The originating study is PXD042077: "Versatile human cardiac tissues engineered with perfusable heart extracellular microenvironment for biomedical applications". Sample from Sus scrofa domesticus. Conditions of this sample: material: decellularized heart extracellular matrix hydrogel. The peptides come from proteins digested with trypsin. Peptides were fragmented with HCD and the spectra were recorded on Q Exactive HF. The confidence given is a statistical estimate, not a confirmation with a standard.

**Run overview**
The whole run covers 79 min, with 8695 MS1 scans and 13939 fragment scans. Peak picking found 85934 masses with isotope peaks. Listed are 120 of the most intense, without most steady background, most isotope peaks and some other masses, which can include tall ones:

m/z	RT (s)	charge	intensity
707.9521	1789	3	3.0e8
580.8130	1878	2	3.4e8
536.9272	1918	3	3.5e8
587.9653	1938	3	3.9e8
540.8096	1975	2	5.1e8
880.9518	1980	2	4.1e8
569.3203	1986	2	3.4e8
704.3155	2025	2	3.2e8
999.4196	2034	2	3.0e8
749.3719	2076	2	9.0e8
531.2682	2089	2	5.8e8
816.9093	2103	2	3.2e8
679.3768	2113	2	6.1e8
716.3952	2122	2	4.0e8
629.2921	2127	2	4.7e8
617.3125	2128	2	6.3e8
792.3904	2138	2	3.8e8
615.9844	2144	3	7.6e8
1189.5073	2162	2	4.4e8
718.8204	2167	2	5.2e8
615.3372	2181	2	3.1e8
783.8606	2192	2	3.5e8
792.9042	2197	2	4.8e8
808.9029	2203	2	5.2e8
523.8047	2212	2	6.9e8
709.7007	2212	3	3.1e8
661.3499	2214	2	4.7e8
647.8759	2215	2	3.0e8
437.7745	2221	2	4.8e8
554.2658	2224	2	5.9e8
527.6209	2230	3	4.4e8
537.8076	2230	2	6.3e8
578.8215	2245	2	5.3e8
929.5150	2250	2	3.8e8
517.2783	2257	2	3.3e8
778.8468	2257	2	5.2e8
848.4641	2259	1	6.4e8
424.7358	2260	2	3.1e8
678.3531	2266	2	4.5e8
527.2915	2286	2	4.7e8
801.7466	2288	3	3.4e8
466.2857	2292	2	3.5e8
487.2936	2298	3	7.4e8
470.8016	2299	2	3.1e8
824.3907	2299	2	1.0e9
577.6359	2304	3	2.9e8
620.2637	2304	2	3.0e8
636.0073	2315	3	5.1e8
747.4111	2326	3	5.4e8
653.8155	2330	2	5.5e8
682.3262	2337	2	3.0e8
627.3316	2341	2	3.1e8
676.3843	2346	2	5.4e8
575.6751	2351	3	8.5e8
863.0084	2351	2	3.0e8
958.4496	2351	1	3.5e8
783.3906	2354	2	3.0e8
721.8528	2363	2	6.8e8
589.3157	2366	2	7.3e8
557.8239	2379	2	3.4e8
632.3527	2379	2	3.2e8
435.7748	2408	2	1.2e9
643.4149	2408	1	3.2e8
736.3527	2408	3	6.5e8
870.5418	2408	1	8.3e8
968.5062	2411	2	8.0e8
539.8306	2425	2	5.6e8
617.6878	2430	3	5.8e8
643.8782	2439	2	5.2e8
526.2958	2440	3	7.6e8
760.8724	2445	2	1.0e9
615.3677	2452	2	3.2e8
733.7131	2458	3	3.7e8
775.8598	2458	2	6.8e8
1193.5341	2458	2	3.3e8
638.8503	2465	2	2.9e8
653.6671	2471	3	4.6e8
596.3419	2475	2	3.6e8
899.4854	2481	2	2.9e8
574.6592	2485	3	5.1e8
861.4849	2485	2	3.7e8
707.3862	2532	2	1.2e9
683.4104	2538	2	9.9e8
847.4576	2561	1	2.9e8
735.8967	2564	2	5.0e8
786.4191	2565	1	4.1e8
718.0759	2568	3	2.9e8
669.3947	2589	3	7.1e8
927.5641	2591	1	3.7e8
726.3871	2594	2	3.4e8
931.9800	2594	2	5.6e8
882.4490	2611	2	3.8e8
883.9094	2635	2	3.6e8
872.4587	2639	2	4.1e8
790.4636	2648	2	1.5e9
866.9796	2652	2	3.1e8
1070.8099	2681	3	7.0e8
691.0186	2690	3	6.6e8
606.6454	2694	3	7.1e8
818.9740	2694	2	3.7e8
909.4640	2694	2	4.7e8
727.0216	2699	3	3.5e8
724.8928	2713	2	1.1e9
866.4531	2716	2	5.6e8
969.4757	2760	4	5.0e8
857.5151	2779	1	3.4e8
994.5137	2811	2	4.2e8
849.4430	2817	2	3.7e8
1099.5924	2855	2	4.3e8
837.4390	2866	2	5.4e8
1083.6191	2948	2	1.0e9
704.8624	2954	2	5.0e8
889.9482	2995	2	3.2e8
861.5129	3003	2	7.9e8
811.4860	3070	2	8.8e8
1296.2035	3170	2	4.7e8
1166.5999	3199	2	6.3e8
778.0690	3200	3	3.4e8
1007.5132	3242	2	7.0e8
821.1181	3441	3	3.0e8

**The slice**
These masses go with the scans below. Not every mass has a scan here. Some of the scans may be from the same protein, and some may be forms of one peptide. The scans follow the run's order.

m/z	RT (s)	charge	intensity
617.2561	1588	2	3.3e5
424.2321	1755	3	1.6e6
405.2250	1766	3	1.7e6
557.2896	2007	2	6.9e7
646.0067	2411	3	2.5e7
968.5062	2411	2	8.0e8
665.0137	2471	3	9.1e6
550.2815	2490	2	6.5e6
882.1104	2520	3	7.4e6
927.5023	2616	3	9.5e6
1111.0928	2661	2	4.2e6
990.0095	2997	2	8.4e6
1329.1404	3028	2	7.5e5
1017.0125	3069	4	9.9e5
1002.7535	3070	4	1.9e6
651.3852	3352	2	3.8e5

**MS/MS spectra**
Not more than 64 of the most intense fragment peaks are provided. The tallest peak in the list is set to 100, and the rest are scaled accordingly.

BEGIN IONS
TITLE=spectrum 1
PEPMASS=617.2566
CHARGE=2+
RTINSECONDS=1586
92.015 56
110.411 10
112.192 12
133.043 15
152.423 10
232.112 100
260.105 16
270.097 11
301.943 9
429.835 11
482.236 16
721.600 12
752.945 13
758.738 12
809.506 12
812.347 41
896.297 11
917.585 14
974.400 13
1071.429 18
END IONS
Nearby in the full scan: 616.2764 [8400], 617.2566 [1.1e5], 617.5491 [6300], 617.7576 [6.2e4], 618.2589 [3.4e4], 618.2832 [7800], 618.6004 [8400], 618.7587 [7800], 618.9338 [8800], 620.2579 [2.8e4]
First choice: C[Carbamidomethyl]LQDSAHC[Carbamidomethyl]DK (prob. 0.30) / other (prob. 0.70)
From: Uncharacterized protein (A0A8W4FPI7), if the peptide is right
Fragment matches:
812.347  b7
133.043  a1

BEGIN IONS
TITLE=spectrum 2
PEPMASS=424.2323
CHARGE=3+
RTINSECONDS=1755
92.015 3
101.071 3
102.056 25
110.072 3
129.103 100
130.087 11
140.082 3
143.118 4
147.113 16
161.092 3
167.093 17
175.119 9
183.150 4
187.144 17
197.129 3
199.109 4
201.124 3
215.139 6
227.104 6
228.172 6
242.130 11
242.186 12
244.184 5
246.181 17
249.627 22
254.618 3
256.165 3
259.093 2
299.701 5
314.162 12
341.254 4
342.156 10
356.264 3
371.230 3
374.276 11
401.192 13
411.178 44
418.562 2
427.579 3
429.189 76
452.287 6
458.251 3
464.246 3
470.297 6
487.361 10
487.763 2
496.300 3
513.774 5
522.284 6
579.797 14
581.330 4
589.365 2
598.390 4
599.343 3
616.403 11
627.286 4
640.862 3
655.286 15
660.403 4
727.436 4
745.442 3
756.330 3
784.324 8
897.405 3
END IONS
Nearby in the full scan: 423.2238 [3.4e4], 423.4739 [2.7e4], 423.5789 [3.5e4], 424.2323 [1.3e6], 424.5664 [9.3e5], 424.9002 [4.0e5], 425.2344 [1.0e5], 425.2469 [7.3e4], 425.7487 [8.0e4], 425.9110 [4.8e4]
First choice: [Carbamidomethyl]-HFSPEELKVK (prob. 0.70) / other (prob. 0.30)
From: Alpha-crystallin B chain (CRYAB, Q7M2W6), if the peptide is right
Fragment matches:
129.103  y1-H2O
429.189  b3
411.178  b3-H2O
102.056  Imm-E
167.093  a1
246.181  y2
147.113  y1
655.286  b5
401.192  a3
314.162  a2
242.186  LK internal
374.276  y3
130.087  y1-NH3
616.403  y5
342.156  b2
487.361  y4
784.324  b6
227.104  PE internal
470.297  ELKV internal
228.172  y2-H2O
244.184  y4 2+
299.701  y5-H2O 2+
341.254  LKV internal
627.286  a5
727.436  y6-H2O
199.109  PE-CO internal
598.390  y5-H2O
356.264  y3-H2O
756.330  a6
110.072  Imm-H
254.618  b4-H2O 2+
897.405  b7
745.442  y6
371.230  ELK internal
259.093  EE internal

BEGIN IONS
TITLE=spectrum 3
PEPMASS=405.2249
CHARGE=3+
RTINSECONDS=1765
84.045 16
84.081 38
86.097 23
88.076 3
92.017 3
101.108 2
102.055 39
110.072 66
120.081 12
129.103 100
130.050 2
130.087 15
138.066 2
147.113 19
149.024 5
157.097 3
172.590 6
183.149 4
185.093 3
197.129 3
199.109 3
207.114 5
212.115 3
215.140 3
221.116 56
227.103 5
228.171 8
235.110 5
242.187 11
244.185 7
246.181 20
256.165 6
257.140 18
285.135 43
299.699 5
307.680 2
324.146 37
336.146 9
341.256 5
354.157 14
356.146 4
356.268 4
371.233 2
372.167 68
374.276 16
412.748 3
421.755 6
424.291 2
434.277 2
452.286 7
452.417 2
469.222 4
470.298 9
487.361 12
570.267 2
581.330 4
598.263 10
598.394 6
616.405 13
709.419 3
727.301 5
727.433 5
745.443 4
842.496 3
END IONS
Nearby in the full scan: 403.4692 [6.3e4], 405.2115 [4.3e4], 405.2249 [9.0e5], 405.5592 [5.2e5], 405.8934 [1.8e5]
First choice: HFSPEELKVK (prob. 0.99)
From: Alpha-crystallin B chain (CRYAB, Q7M2W6)
Fragment matches:
129.103  y1-H2O
372.167  b3
110.072  Imm-H
285.135  b2
102.055  Imm-E
84.081  Imm-K-NH3
86.097  Imm-L/I
246.181  y2
147.113  y1
257.140  a2
84.045  Imm-E-H2O
374.276  y3
130.087  y1-NH3
354.157  b3-H2O
616.405  y5
120.081  Imm-F
487.361  y4
242.187  LK internal
598.263  b5
470.298  ELKV internal
228.171  y2-H2O
244.185  y4 2+
421.755  y7 2+
598.394  y5-H2O
727.301  b6
235.110  b4 2+
227.103  PE internal
341.256  LKV internal
299.699  y5-H2O 2+
727.433  y6-H2O
469.222  b4
356.268  y3-H2O
745.443  y6
356.146  PEE internal
157.097  SP-CO internal
199.109  PE-CO internal
842.496  y7
185.093  SP internal
412.748  y7-H2O 2+
101.108  Imm-K
570.267  a5

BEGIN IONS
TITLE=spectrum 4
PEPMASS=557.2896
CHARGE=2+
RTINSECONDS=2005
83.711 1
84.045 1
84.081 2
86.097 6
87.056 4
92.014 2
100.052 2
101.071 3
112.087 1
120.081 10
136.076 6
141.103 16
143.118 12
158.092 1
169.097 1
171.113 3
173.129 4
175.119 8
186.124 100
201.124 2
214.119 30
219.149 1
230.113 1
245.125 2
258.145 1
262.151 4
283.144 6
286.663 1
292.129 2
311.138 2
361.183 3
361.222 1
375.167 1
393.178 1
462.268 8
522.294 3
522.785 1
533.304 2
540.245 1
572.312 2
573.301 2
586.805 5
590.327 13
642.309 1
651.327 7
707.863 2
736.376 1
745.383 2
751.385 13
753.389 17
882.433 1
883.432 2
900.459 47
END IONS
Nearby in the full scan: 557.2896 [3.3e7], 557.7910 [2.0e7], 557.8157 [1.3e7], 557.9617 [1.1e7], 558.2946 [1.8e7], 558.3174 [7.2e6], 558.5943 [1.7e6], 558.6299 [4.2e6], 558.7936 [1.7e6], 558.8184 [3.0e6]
First choice: [Carbamidomethyl]-GVFYQTVSR (prob. 0.70) / other (prob. 0.30)
From: Collagen alpha-1(VI) chain (A0A480QX91), if the peptide is right
Fragment matches:
186.124  a2
900.459  y7
214.119  b2
753.389  y6
590.327  y5
120.081  Imm-F
175.119  y1
462.268  y4
283.144  FY-CO internal
136.076  Imm-Y
173.129  TV-CO internal
262.151  y2
87.056  a1
101.071  Imm-Q
245.125  y2-NH3
572.312  y5-H2O
201.124  TV internal
883.432  y7-NH3
292.129  YQ internal
311.138  FY internal
573.301  y5-NH3
112.087  Imm-R-NH3
84.045  Imm-Q-NH3
286.663  y5-H2O 2+
361.222  y3
393.178  YQT internal
375.167  YQT-H2O internal
158.092  y1-NH3
230.113  QT internal
540.245  FYQT internal

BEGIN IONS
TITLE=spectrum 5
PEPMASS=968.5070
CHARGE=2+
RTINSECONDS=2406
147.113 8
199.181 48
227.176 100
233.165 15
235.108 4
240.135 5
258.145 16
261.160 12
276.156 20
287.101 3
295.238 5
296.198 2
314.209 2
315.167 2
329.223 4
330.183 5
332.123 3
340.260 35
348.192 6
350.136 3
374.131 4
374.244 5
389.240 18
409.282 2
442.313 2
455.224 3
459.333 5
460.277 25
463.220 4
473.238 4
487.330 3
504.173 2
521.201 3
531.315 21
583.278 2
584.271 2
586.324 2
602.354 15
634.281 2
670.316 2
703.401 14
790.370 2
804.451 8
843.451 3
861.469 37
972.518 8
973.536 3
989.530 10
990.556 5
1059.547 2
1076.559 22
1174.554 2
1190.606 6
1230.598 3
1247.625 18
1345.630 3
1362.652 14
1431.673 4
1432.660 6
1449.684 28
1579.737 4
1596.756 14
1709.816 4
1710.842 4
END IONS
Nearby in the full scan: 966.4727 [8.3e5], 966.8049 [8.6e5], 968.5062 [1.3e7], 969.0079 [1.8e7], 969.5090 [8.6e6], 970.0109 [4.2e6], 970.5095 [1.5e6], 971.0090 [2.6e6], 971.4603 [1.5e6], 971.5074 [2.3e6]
First choice: LLLFSDGNSQGTTAAAIEK (prob. 0.99)
From: Collagen alpha-1(VI) chain (A0A480QX91)
Fragment matches:
227.176  b2
199.181  a2
861.469  y9
340.260  b3
1449.684  y15
460.277  y4
1076.559  y11
531.315  y5
276.156  y2
1247.625  y13
389.240  y3
258.145  y2-H2O
233.165  LF-CO internal
602.354  y6
1596.756  y16
1362.652  y14
703.401  y7
261.160  LF internal
989.530  y10
804.451  y8
147.113  y1
1190.606  y12
1432.660  y15-NH3
348.192  LFS internal
330.183  LFS-H2O internal
374.244  LLF internal
459.333  a4
374.131  SDGN internal
1579.737  y16-NH3
463.220  LFSD internal
235.108  FS internal
1431.673  y15-H2O
1230.598  y13-NH3
1345.630  y14-NH3
487.330  b4
843.451  y9-H2O
287.101  DGN internal
332.123  FSD-H2O internal
350.136  FSD internal
790.370  y16-NH3 2+
315.167  TAAA internal

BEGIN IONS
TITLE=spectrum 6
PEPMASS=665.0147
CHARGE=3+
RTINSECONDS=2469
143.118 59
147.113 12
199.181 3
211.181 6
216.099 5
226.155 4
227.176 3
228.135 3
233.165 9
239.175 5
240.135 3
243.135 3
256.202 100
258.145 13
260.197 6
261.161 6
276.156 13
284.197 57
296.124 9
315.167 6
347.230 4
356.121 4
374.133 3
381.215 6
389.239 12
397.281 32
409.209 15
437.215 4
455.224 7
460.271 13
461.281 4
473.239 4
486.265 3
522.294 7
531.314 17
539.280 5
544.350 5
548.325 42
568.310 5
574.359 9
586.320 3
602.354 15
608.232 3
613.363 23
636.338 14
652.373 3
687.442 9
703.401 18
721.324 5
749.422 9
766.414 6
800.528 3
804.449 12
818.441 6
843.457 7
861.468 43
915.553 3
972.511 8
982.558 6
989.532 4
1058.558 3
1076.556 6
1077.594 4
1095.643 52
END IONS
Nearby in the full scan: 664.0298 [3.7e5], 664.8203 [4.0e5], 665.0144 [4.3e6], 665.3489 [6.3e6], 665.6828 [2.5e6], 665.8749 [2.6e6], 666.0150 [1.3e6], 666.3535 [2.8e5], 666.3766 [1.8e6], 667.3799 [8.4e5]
Compared with scan 5, the neutral mass is about 57.02 Da heavier. Shared peaks include that scan's y3, y5, y6, y7, y8, y9, y10 and y11. Shifted by that mass: that scan's b2 to 284.197, b3 to 397.281, b4 to 544.350.
First choice: [Carbamidomethyl]-LLLFSDGNSQGTTAAAIEK (prob. 0.70) / other (prob. 0.30)
From: Collagen alpha-1(VI) chain (A0A480QX91), if the peptide is right
Fragment matches:
256.202  a2
143.118  a1
284.197  b2
861.468  y9
397.281  b3
703.401  y7
531.314  y5
602.354  y6
258.145  y2-H2O
276.156  y2
389.239  y3
147.113  y1
804.449  y8
233.165  LF-CO internal
972.511  y10-NH3
843.457  y9-H2O
315.167  TAAA internal
261.161  LF internal
1076.556  y11
544.350  b4
216.099  SQ internal
989.532  y10
1058.558  y11-H2O
374.133  SDGN internal
227.176  LL internal
486.265  y10-H2O 2+
199.181  LL-CO internal
243.135  IE internal

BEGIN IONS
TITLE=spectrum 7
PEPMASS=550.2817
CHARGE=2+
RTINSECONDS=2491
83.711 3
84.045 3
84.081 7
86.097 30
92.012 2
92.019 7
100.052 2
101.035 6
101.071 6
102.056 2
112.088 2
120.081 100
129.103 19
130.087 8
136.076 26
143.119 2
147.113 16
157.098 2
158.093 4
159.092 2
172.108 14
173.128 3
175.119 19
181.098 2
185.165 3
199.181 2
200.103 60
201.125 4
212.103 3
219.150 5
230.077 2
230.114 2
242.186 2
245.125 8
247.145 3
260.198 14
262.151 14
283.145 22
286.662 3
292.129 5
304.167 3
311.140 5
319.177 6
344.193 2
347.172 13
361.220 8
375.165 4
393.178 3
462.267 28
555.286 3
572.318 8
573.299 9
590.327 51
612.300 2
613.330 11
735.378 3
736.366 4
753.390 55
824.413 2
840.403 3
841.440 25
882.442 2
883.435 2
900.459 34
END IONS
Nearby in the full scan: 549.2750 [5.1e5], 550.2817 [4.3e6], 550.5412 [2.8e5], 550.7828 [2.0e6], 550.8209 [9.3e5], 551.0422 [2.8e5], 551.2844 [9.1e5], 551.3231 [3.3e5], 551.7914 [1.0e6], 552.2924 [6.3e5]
First choice: [Carbamyl]-GVFYQTVSR (prob. 0.90)
From: Collagen alpha-1(VI) chain (A0A480QX91)
Fragment matches:
120.081  Imm-F
200.103  b2
753.390  y6
590.327  y5
900.459  y7
462.267  y4
136.076  Imm-Y
283.145  FY-CO internal
175.119  y1
172.108  a2
262.151  y2
347.172  b3
573.299  y5-NH3
361.220  y3
245.125  y2-NH3
572.318  y5-H2O
101.035  b1
319.177  a3
101.071  Imm-Q
311.140  FY internal
219.150  VF-CO internal
292.129  YQ internal
375.165  YQT-H2O internal
736.366  y6-NH3
158.093  y1-NH3
201.125  TV internal
286.662  y5-H2O 2+
247.145  VF internal
84.045  Imm-Q-NH3
212.103  QT-H2O internal
173.128  TV-CO internal
735.378  y6-H2O
393.178  YQT internal
112.088  Imm-R-NH3
882.442  y7-H2O
344.193  y3-NH3
230.114  QT internal
883.435  y7-NH3

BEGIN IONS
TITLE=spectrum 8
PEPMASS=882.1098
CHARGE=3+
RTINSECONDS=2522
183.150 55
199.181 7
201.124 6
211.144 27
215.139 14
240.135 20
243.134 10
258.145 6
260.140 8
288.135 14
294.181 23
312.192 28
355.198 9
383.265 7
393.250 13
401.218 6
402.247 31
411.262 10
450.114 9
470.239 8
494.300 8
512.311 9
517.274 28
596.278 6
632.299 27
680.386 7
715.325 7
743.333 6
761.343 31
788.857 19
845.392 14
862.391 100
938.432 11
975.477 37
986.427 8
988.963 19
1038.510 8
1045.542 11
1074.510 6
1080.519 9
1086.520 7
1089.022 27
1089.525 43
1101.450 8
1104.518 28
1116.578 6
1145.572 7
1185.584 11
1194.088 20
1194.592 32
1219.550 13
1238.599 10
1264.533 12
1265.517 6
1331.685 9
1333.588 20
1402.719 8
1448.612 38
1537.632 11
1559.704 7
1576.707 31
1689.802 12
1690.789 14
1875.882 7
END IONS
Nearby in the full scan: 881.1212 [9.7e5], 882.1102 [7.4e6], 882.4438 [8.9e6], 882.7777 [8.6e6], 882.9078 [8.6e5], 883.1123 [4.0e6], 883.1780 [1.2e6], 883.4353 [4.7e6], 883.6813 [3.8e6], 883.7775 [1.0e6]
First choice: GSLPITVTWLKDNDEITEDDNIR (prob. 0.99)
From: Ig-like domain-containing protein (A0A5G2QM05)
Fragment matches:
862.391  y7
183.150  LP-CO internal
1089.525  y18 2+ isotope
1448.612  y12
975.477  y8
1194.592  y20 2+ isotope
761.343  y6
402.247  y3
1576.707  y13
1104.518  y9
312.192  PIT internal
517.274  y4
632.299  y5
211.144  LP internal
1089.022  y18 2+
294.181  PIT-H2O internal
240.135  b3-H2O
1194.088  y20 2+
1333.588  y11
988.963  y16 2+
788.857  y13 2+
845.392  y14 2+
288.135  TW internal
215.139  IT internal
1219.550  y10
1689.802  y14
1185.584  y20-NH3 2+
938.432  y15 2+
243.134  EI internal
411.262  SLPI internal
355.198  b4
1080.519  y18-NH3 2+
512.311  PITVT internal
260.140  TW-CO internal
1038.510  y17 2+
1145.572  y19 2+
1086.520  y9-H2O
1875.882  y15
401.218  TWL internal
743.333  y6-H2O
258.145  b3
201.124  SL internal

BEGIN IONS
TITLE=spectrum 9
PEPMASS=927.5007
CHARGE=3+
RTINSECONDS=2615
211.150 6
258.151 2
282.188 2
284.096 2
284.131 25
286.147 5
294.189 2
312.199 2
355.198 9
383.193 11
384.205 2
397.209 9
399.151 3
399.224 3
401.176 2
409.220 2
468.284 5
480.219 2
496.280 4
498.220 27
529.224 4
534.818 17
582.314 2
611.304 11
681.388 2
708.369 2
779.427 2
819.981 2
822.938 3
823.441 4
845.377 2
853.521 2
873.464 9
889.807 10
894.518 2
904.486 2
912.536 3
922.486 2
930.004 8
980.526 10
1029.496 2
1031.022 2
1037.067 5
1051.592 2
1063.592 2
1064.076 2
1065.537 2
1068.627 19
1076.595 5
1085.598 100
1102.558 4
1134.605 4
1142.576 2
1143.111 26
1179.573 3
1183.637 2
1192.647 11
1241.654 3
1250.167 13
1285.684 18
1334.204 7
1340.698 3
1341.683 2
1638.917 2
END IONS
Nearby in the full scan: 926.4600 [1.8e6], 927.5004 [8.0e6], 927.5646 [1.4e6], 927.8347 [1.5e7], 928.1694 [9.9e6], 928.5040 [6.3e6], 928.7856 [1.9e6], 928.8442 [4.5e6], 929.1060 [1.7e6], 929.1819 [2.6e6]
First choice: IPADVDPLTITSSLSSDGVLTVNGPRR (prob. 0.99)
From: Alpha-crystallin B chain (CRYAB, Q7M2W6)
Fragment matches:
1085.598  y21 2+
498.220  PADVD internal
1143.111  y22 2+
1068.627  y10
1285.684  y25 2+
534.818  y10 2+
1250.167  y24 2+
611.304  b6
383.193  PADV internal
1192.647  y23 2+
980.526  y19 2+
889.807  y26 3+
397.209  b4
873.464  y17 2+
930.004  y18 2+
1334.204  y26 2+
1076.595  y21-H2O 2+
468.284  a5
1037.067  y20 2+
496.280  b5
823.441  y16 2+ isotope
1134.605  y22-NH3 2+
912.536  y8
822.938  y16 2+
1241.654  y24-NH3 2+
1340.698  y13-NH3
1051.592  y10-NH3
894.518  y8-H2O
582.314  y5-NH3
922.486  b9
904.486  b9-H2O
779.427  y15 2+
681.388  y6-NH3

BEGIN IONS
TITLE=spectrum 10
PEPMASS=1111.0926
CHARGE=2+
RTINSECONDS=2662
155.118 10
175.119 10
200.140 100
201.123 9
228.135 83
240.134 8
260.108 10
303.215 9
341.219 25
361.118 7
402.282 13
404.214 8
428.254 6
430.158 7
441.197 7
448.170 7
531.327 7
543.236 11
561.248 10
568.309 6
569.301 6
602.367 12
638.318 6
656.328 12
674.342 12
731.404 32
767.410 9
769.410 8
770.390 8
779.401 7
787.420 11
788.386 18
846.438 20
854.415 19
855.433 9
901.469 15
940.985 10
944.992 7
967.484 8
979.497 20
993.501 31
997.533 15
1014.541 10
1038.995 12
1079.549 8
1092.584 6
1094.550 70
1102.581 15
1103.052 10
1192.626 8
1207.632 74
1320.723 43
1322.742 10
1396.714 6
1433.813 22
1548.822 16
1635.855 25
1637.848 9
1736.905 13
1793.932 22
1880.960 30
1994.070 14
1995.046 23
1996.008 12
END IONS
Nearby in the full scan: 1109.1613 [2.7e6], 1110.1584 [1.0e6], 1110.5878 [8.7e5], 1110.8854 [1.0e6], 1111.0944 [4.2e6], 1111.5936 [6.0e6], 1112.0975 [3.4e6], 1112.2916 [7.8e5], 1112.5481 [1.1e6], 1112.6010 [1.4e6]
First choice: [Carbamidomethyl]-GILSGTSDLLLTFDEAEVRK (prob. 0.70) / other (prob. 0.30)
From: Vinculin (VCL, P26234), if the peptide is right
Fragment matches:
200.140  a2
228.135  b2
1207.632  y10
1094.550  y9
1320.723  y11
731.404  y6
993.501  y8
1880.960  y17
1635.855  y14
341.219  b3
1433.813  y12
1793.932  y16
846.438  y7
788.386  b8
1548.822  y13
901.469  b9
997.533  y18 2+
1102.581  precursor-NH3 2+
1994.070  y18
402.282  y3
1736.905  y15
602.367  y5
1014.541  b10
940.985  y17 2+
303.215  y2
201.123  LS internal
531.327  y4
428.254  b4
568.309  b6-H2O

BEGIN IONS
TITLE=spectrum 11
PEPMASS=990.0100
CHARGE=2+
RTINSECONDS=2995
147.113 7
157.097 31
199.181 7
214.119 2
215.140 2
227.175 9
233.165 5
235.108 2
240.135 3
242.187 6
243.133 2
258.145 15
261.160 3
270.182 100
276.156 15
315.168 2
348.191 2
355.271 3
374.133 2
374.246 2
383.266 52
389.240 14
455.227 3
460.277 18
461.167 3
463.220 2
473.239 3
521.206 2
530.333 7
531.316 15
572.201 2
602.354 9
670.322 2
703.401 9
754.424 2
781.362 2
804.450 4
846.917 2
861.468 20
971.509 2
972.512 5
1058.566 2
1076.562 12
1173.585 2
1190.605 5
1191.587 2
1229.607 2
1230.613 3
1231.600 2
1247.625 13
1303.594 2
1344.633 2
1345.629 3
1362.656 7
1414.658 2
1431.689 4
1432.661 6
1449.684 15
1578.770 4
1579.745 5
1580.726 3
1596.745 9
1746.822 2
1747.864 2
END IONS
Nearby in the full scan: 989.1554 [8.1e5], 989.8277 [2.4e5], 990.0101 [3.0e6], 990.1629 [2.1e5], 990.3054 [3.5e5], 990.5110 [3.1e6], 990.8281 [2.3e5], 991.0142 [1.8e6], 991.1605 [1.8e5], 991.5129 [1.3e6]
Relative to scan 5, the neutral mass is about 43.01 Da heavier. The peaks in common include that scan's y8, y9, y11, y12, y13, y14, y15 and y16. Moved by the same mass: scan 5's b2 to 270.182, b3 to 383.266, b4 to 530.333.
First choice: [Carbamyl]-LLLFSDGNSQGTTAAAIEK (prob. 0.85) / other (prob. 0.15)
From: Collagen alpha-1(VI) chain (A0A480QX91)
Fragment matches:
270.182  b2
383.266  b3
157.097  b1
861.468  y9
460.277  y4
1449.684  y15
276.156  y2
531.316  y5
258.145  y2-H2O
389.240  y3
1247.625  y13
1076.562  y11
227.175  LL internal
703.401  y7
602.354  y6
1596.745  y16
1362.656  y14
147.113  y1
199.181  LL-CO internal
530.333  b4
1432.661  y15-NH3
242.187  a2
972.512  y10-NH3
1190.605  y12
233.165  LF-CO internal
1431.689  b14-NH3
804.450  y8
355.271  a3
261.160  LF internal
1345.629  y14-NH3
1230.613  y13-H2O isotope
374.246  LLF internal
348.191  LFS internal
235.108  FS internal
971.509  y10-H2O
463.220  LFSD internal
374.133  SDGN internal
1229.607  y13-H2O
214.119  AAA internal
215.140  IE-CO internal
315.168  TAAA internal
1173.585  y12-NH3
243.133  IE internal
846.917  y17-NH3 2+
1344.633  y14-H2O

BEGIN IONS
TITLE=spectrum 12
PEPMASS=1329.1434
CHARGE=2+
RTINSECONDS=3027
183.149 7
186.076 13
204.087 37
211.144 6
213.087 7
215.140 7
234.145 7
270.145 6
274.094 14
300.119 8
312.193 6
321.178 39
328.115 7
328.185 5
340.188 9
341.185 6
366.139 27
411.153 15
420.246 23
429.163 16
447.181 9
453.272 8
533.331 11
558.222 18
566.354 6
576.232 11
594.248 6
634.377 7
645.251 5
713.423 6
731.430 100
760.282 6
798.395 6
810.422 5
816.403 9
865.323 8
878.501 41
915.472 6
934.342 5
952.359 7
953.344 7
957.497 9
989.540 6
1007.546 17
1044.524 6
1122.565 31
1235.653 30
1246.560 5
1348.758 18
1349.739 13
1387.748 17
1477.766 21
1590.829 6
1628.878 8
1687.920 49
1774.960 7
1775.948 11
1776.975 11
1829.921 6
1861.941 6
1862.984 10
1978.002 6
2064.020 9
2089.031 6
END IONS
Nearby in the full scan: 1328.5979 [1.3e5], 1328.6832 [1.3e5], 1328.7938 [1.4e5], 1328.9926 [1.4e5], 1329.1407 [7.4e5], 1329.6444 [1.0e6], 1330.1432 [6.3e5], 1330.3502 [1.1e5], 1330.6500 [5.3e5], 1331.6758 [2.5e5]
First choice: ESETFSDSSPIEIIDEFPTLVSSK (prob. 0.99)
From: Reticulon (RTN4, A0A8D1UIZ3)
Fragment matches:
731.430  y7
1687.920  y15
878.501  y8
321.178  y3
1122.565  y10
1235.653  y11
420.246  y4
1007.546  y9
429.163  b4-H2O
576.232  b5-H2O
1775.948  y16 isotope
533.331  y5
340.188  PIE internal
865.323  b8-H2O
453.272  PIEI internal
1774.960  y16
183.149  PI-CO internal
234.145  y2
952.359  b9-H2O
328.115  b3-H2O
215.140  TL internal
634.377  y6
312.193  PTL internal
594.248  b5
211.144  PI internal
713.423  y7-H2O
566.354  PIEII internal
989.540  y9-H2O

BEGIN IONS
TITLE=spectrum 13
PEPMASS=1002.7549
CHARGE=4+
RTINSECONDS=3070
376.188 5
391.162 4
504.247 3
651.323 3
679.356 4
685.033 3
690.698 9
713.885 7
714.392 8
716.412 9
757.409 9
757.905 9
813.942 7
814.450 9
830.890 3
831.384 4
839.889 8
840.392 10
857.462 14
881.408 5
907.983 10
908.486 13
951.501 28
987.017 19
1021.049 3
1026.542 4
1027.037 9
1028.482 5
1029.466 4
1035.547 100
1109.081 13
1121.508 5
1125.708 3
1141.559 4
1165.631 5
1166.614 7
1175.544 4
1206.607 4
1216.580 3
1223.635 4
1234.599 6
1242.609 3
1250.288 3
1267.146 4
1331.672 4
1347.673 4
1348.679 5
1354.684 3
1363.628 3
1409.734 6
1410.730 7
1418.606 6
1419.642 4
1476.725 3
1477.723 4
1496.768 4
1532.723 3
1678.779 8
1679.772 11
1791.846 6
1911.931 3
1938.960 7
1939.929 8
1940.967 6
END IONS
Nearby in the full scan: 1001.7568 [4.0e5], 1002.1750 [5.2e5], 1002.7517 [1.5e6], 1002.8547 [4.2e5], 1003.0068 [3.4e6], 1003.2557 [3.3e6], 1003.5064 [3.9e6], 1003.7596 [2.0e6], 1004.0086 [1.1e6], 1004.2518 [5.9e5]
First choice: LFDQFFGEHLLESDLFPASTSLSPFYFRPPSFLR (prob. 0.99)
From: Alpha-crystallin B chain (CRYAB, Q7M2W6)
Fragment matches:
1035.547  y18 2+
951.501  y16 2+
987.017  y17 2+
857.462  y14 2+
908.486  y15 2+ isotope
1109.081  y19 2+
1679.772  b14 isotope
907.983  y15 2+
840.392  b14 2+ isotope
757.905  y12 2+ isotope
757.409  y12 2+
716.412  y6
814.450  y13 2+ isotope
690.698  y18 3+
1027.037  y18-NH3 2+
839.889  b14 2+
1678.779  b14
714.392  y11 2+ isotope
713.885  y11 2+
813.942  y13 2+
1938.960  b16
1410.730  y11-NH3 isotope
1234.599  b10
1791.846  b15
1409.734  y11-NH3
1121.508  b9
376.188  b3
1165.631  y20 2+
1348.679  b11 isotope
1347.673  b11
1026.542  y18-H2O 2+
831.384  b14-NH3 2+
1496.768  y12-NH3
391.162  FDQ internal
1477.723  b12 isotope
651.323  b5
1476.725  b12
1216.580  b10-H2O
830.890  b14-H2O 2+
504.247  b4

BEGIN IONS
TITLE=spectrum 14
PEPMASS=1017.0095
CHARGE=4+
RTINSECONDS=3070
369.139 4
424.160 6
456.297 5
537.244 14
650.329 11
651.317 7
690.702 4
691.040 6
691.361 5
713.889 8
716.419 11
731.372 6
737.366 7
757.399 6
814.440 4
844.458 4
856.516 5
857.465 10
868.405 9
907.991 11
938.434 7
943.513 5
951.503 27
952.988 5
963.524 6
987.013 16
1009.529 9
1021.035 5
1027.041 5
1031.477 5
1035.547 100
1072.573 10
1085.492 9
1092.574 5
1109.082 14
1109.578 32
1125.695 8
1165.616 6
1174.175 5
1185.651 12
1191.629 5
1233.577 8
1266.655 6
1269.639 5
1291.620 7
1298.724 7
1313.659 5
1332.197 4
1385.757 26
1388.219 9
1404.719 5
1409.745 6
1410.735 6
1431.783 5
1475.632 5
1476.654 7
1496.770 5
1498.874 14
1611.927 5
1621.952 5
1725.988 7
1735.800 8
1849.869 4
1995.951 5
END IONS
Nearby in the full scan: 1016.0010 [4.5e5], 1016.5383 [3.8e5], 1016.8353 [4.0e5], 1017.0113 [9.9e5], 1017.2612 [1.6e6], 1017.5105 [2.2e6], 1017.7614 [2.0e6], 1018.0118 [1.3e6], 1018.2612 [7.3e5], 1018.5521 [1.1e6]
First choice: LFDQFFGEH[Carbamidomethyl]LLESDLFPASTSLSPFYFRPPSFLR (prob. 0.30) / other (prob. 0.70)
From: Alpha-crystallin B chain (CRYAB, Q7M2W6), if the peptide is right
Fragment matches:
1035.547  y18 2+
1109.578  y19 2+ isotope
951.503  y16 2+
987.013  y17 2+
1109.082  y19 2+
907.991  y15 2+
716.419  y6
857.465  y14 2+
868.405  b14 2+
713.889  y11 2+
1735.800  b14
651.317  b5
1291.620  b10
1266.655  y22 2+
1165.616  y20 2+
691.040  y18 3+ isotope
757.399  y12 2+
1409.745  y11-NH3
1027.041  y18-NH3 2+
1404.719  b11
1496.770  y12-NH3
1995.951  b16
690.702  y18 3+

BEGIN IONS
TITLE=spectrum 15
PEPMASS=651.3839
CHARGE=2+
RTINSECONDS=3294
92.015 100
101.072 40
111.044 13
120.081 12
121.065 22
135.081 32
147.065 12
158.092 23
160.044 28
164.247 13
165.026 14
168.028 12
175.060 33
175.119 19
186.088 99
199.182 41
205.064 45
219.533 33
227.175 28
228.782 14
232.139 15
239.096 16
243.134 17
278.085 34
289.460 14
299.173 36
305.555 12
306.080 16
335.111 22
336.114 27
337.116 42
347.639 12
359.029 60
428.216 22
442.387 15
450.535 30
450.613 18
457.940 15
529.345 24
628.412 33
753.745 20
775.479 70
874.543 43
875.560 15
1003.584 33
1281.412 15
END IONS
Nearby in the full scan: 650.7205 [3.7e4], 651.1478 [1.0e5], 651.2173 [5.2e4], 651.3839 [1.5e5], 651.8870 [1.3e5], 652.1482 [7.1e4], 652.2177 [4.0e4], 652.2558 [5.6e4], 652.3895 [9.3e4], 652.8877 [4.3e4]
First choice: [Carbamidomethyl]-AGLEVFVVVVGR (prob. 0.70) / other (prob. 0.30)
From: Collagen alpha-1(VI) chain (A0A480QX91), if the peptide is right
Fragment matches:
186.088  b2
775.479  y7
874.543  y8
101.072  a1
299.173  b3
628.412  y6
1003.584  y9
529.345  y5
158.092  a2
428.216  b4
175.119  y1
232.139  y2
120.081  Imm-F

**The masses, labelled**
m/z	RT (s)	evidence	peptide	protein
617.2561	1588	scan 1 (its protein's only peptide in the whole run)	C[Carbamidomethyl]LQDSAHC[Carbamidomethyl]DK (only a guess)	Uncharacterized protein (A0A8W4FPI7), if the peptide is right (rests on one peptide)
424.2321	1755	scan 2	[Carbamidomethyl]-HFSPEELKVK (uncertain)	CRYAB, if the peptide is right
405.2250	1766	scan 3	HFSPEELKVK	CRYAB
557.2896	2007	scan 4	[Carbamidomethyl]-GVFYQTVSR (uncertain)	Collagen alpha-1(VI) chain (A0A480QX91), if the peptide is right
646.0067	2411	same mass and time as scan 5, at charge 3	LLLFSDGNSQGTTAAAIEK	Collagen alpha-1(VI) chain (A0A480QX91)
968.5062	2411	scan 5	LLLFSDGNSQGTTAAAIEK	Collagen alpha-1(VI) chain (A0A480QX91)
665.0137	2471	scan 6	[Carbamidomethyl]-LLLFSDGNSQGTTAAAIEK (uncertain)	Collagen alpha-1(VI) chain (A0A480QX91), if the peptide is right
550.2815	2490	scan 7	[Carbamyl]-GVFYQTVSR	Collagen alpha-1(VI) chain (A0A480QX91)
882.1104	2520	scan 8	GSLPITVTWLKDNDEITEDDNIR	Ig-like domain-containing protein (A0A5G2QM05)
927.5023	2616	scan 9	IPADVDPLTITSSLSSDGVLTVNGPRR	CRYAB
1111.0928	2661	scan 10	[Carbamidomethyl]-GILSGTSDLLLTFDEAEVRK (uncertain)	VCL, if the peptide is right
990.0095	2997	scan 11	[Carbamyl]-LLLFSDGNSQGTTAAAIEK	Collagen alpha-1(VI) chain (A0A480QX91)
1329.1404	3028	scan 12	ESETFSDSSPIEIIDEFPTLVSSK	RTN4
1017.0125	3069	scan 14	LFDQFFGEH[Carbamidomethyl]LLESDLFPASTSLSPFYFRPPSFLR (only a guess)	CRYAB, if the peptide is right
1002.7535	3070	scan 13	LFDQFFGEHLLESDLFPASTSLSPFYFRPPSFLR	CRYAB
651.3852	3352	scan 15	[Carbamidomethyl]-AGLEVFVVVVGR (uncertain)	Collagen alpha-1(VI) chain (A0A480QX91), if the peptide is right

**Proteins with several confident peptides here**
- Scans 3, 9 and 13: 3 peptides of Alpha-crystallin B chain (CRYAB, Q7M2W6). These scans cover residues 23-56, 83-92 and 124-150 of its 175 residues. Scans 2 and 14 may belong here too.
- Scans 5, 7 and 11: 2 peptides of Collagen alpha-1(VI) chain (A0A480QX91). These scans cover residues 1060-1078 and 1136-1144 of its 1149 residues. Scans 4, 6 and 15 may belong here too.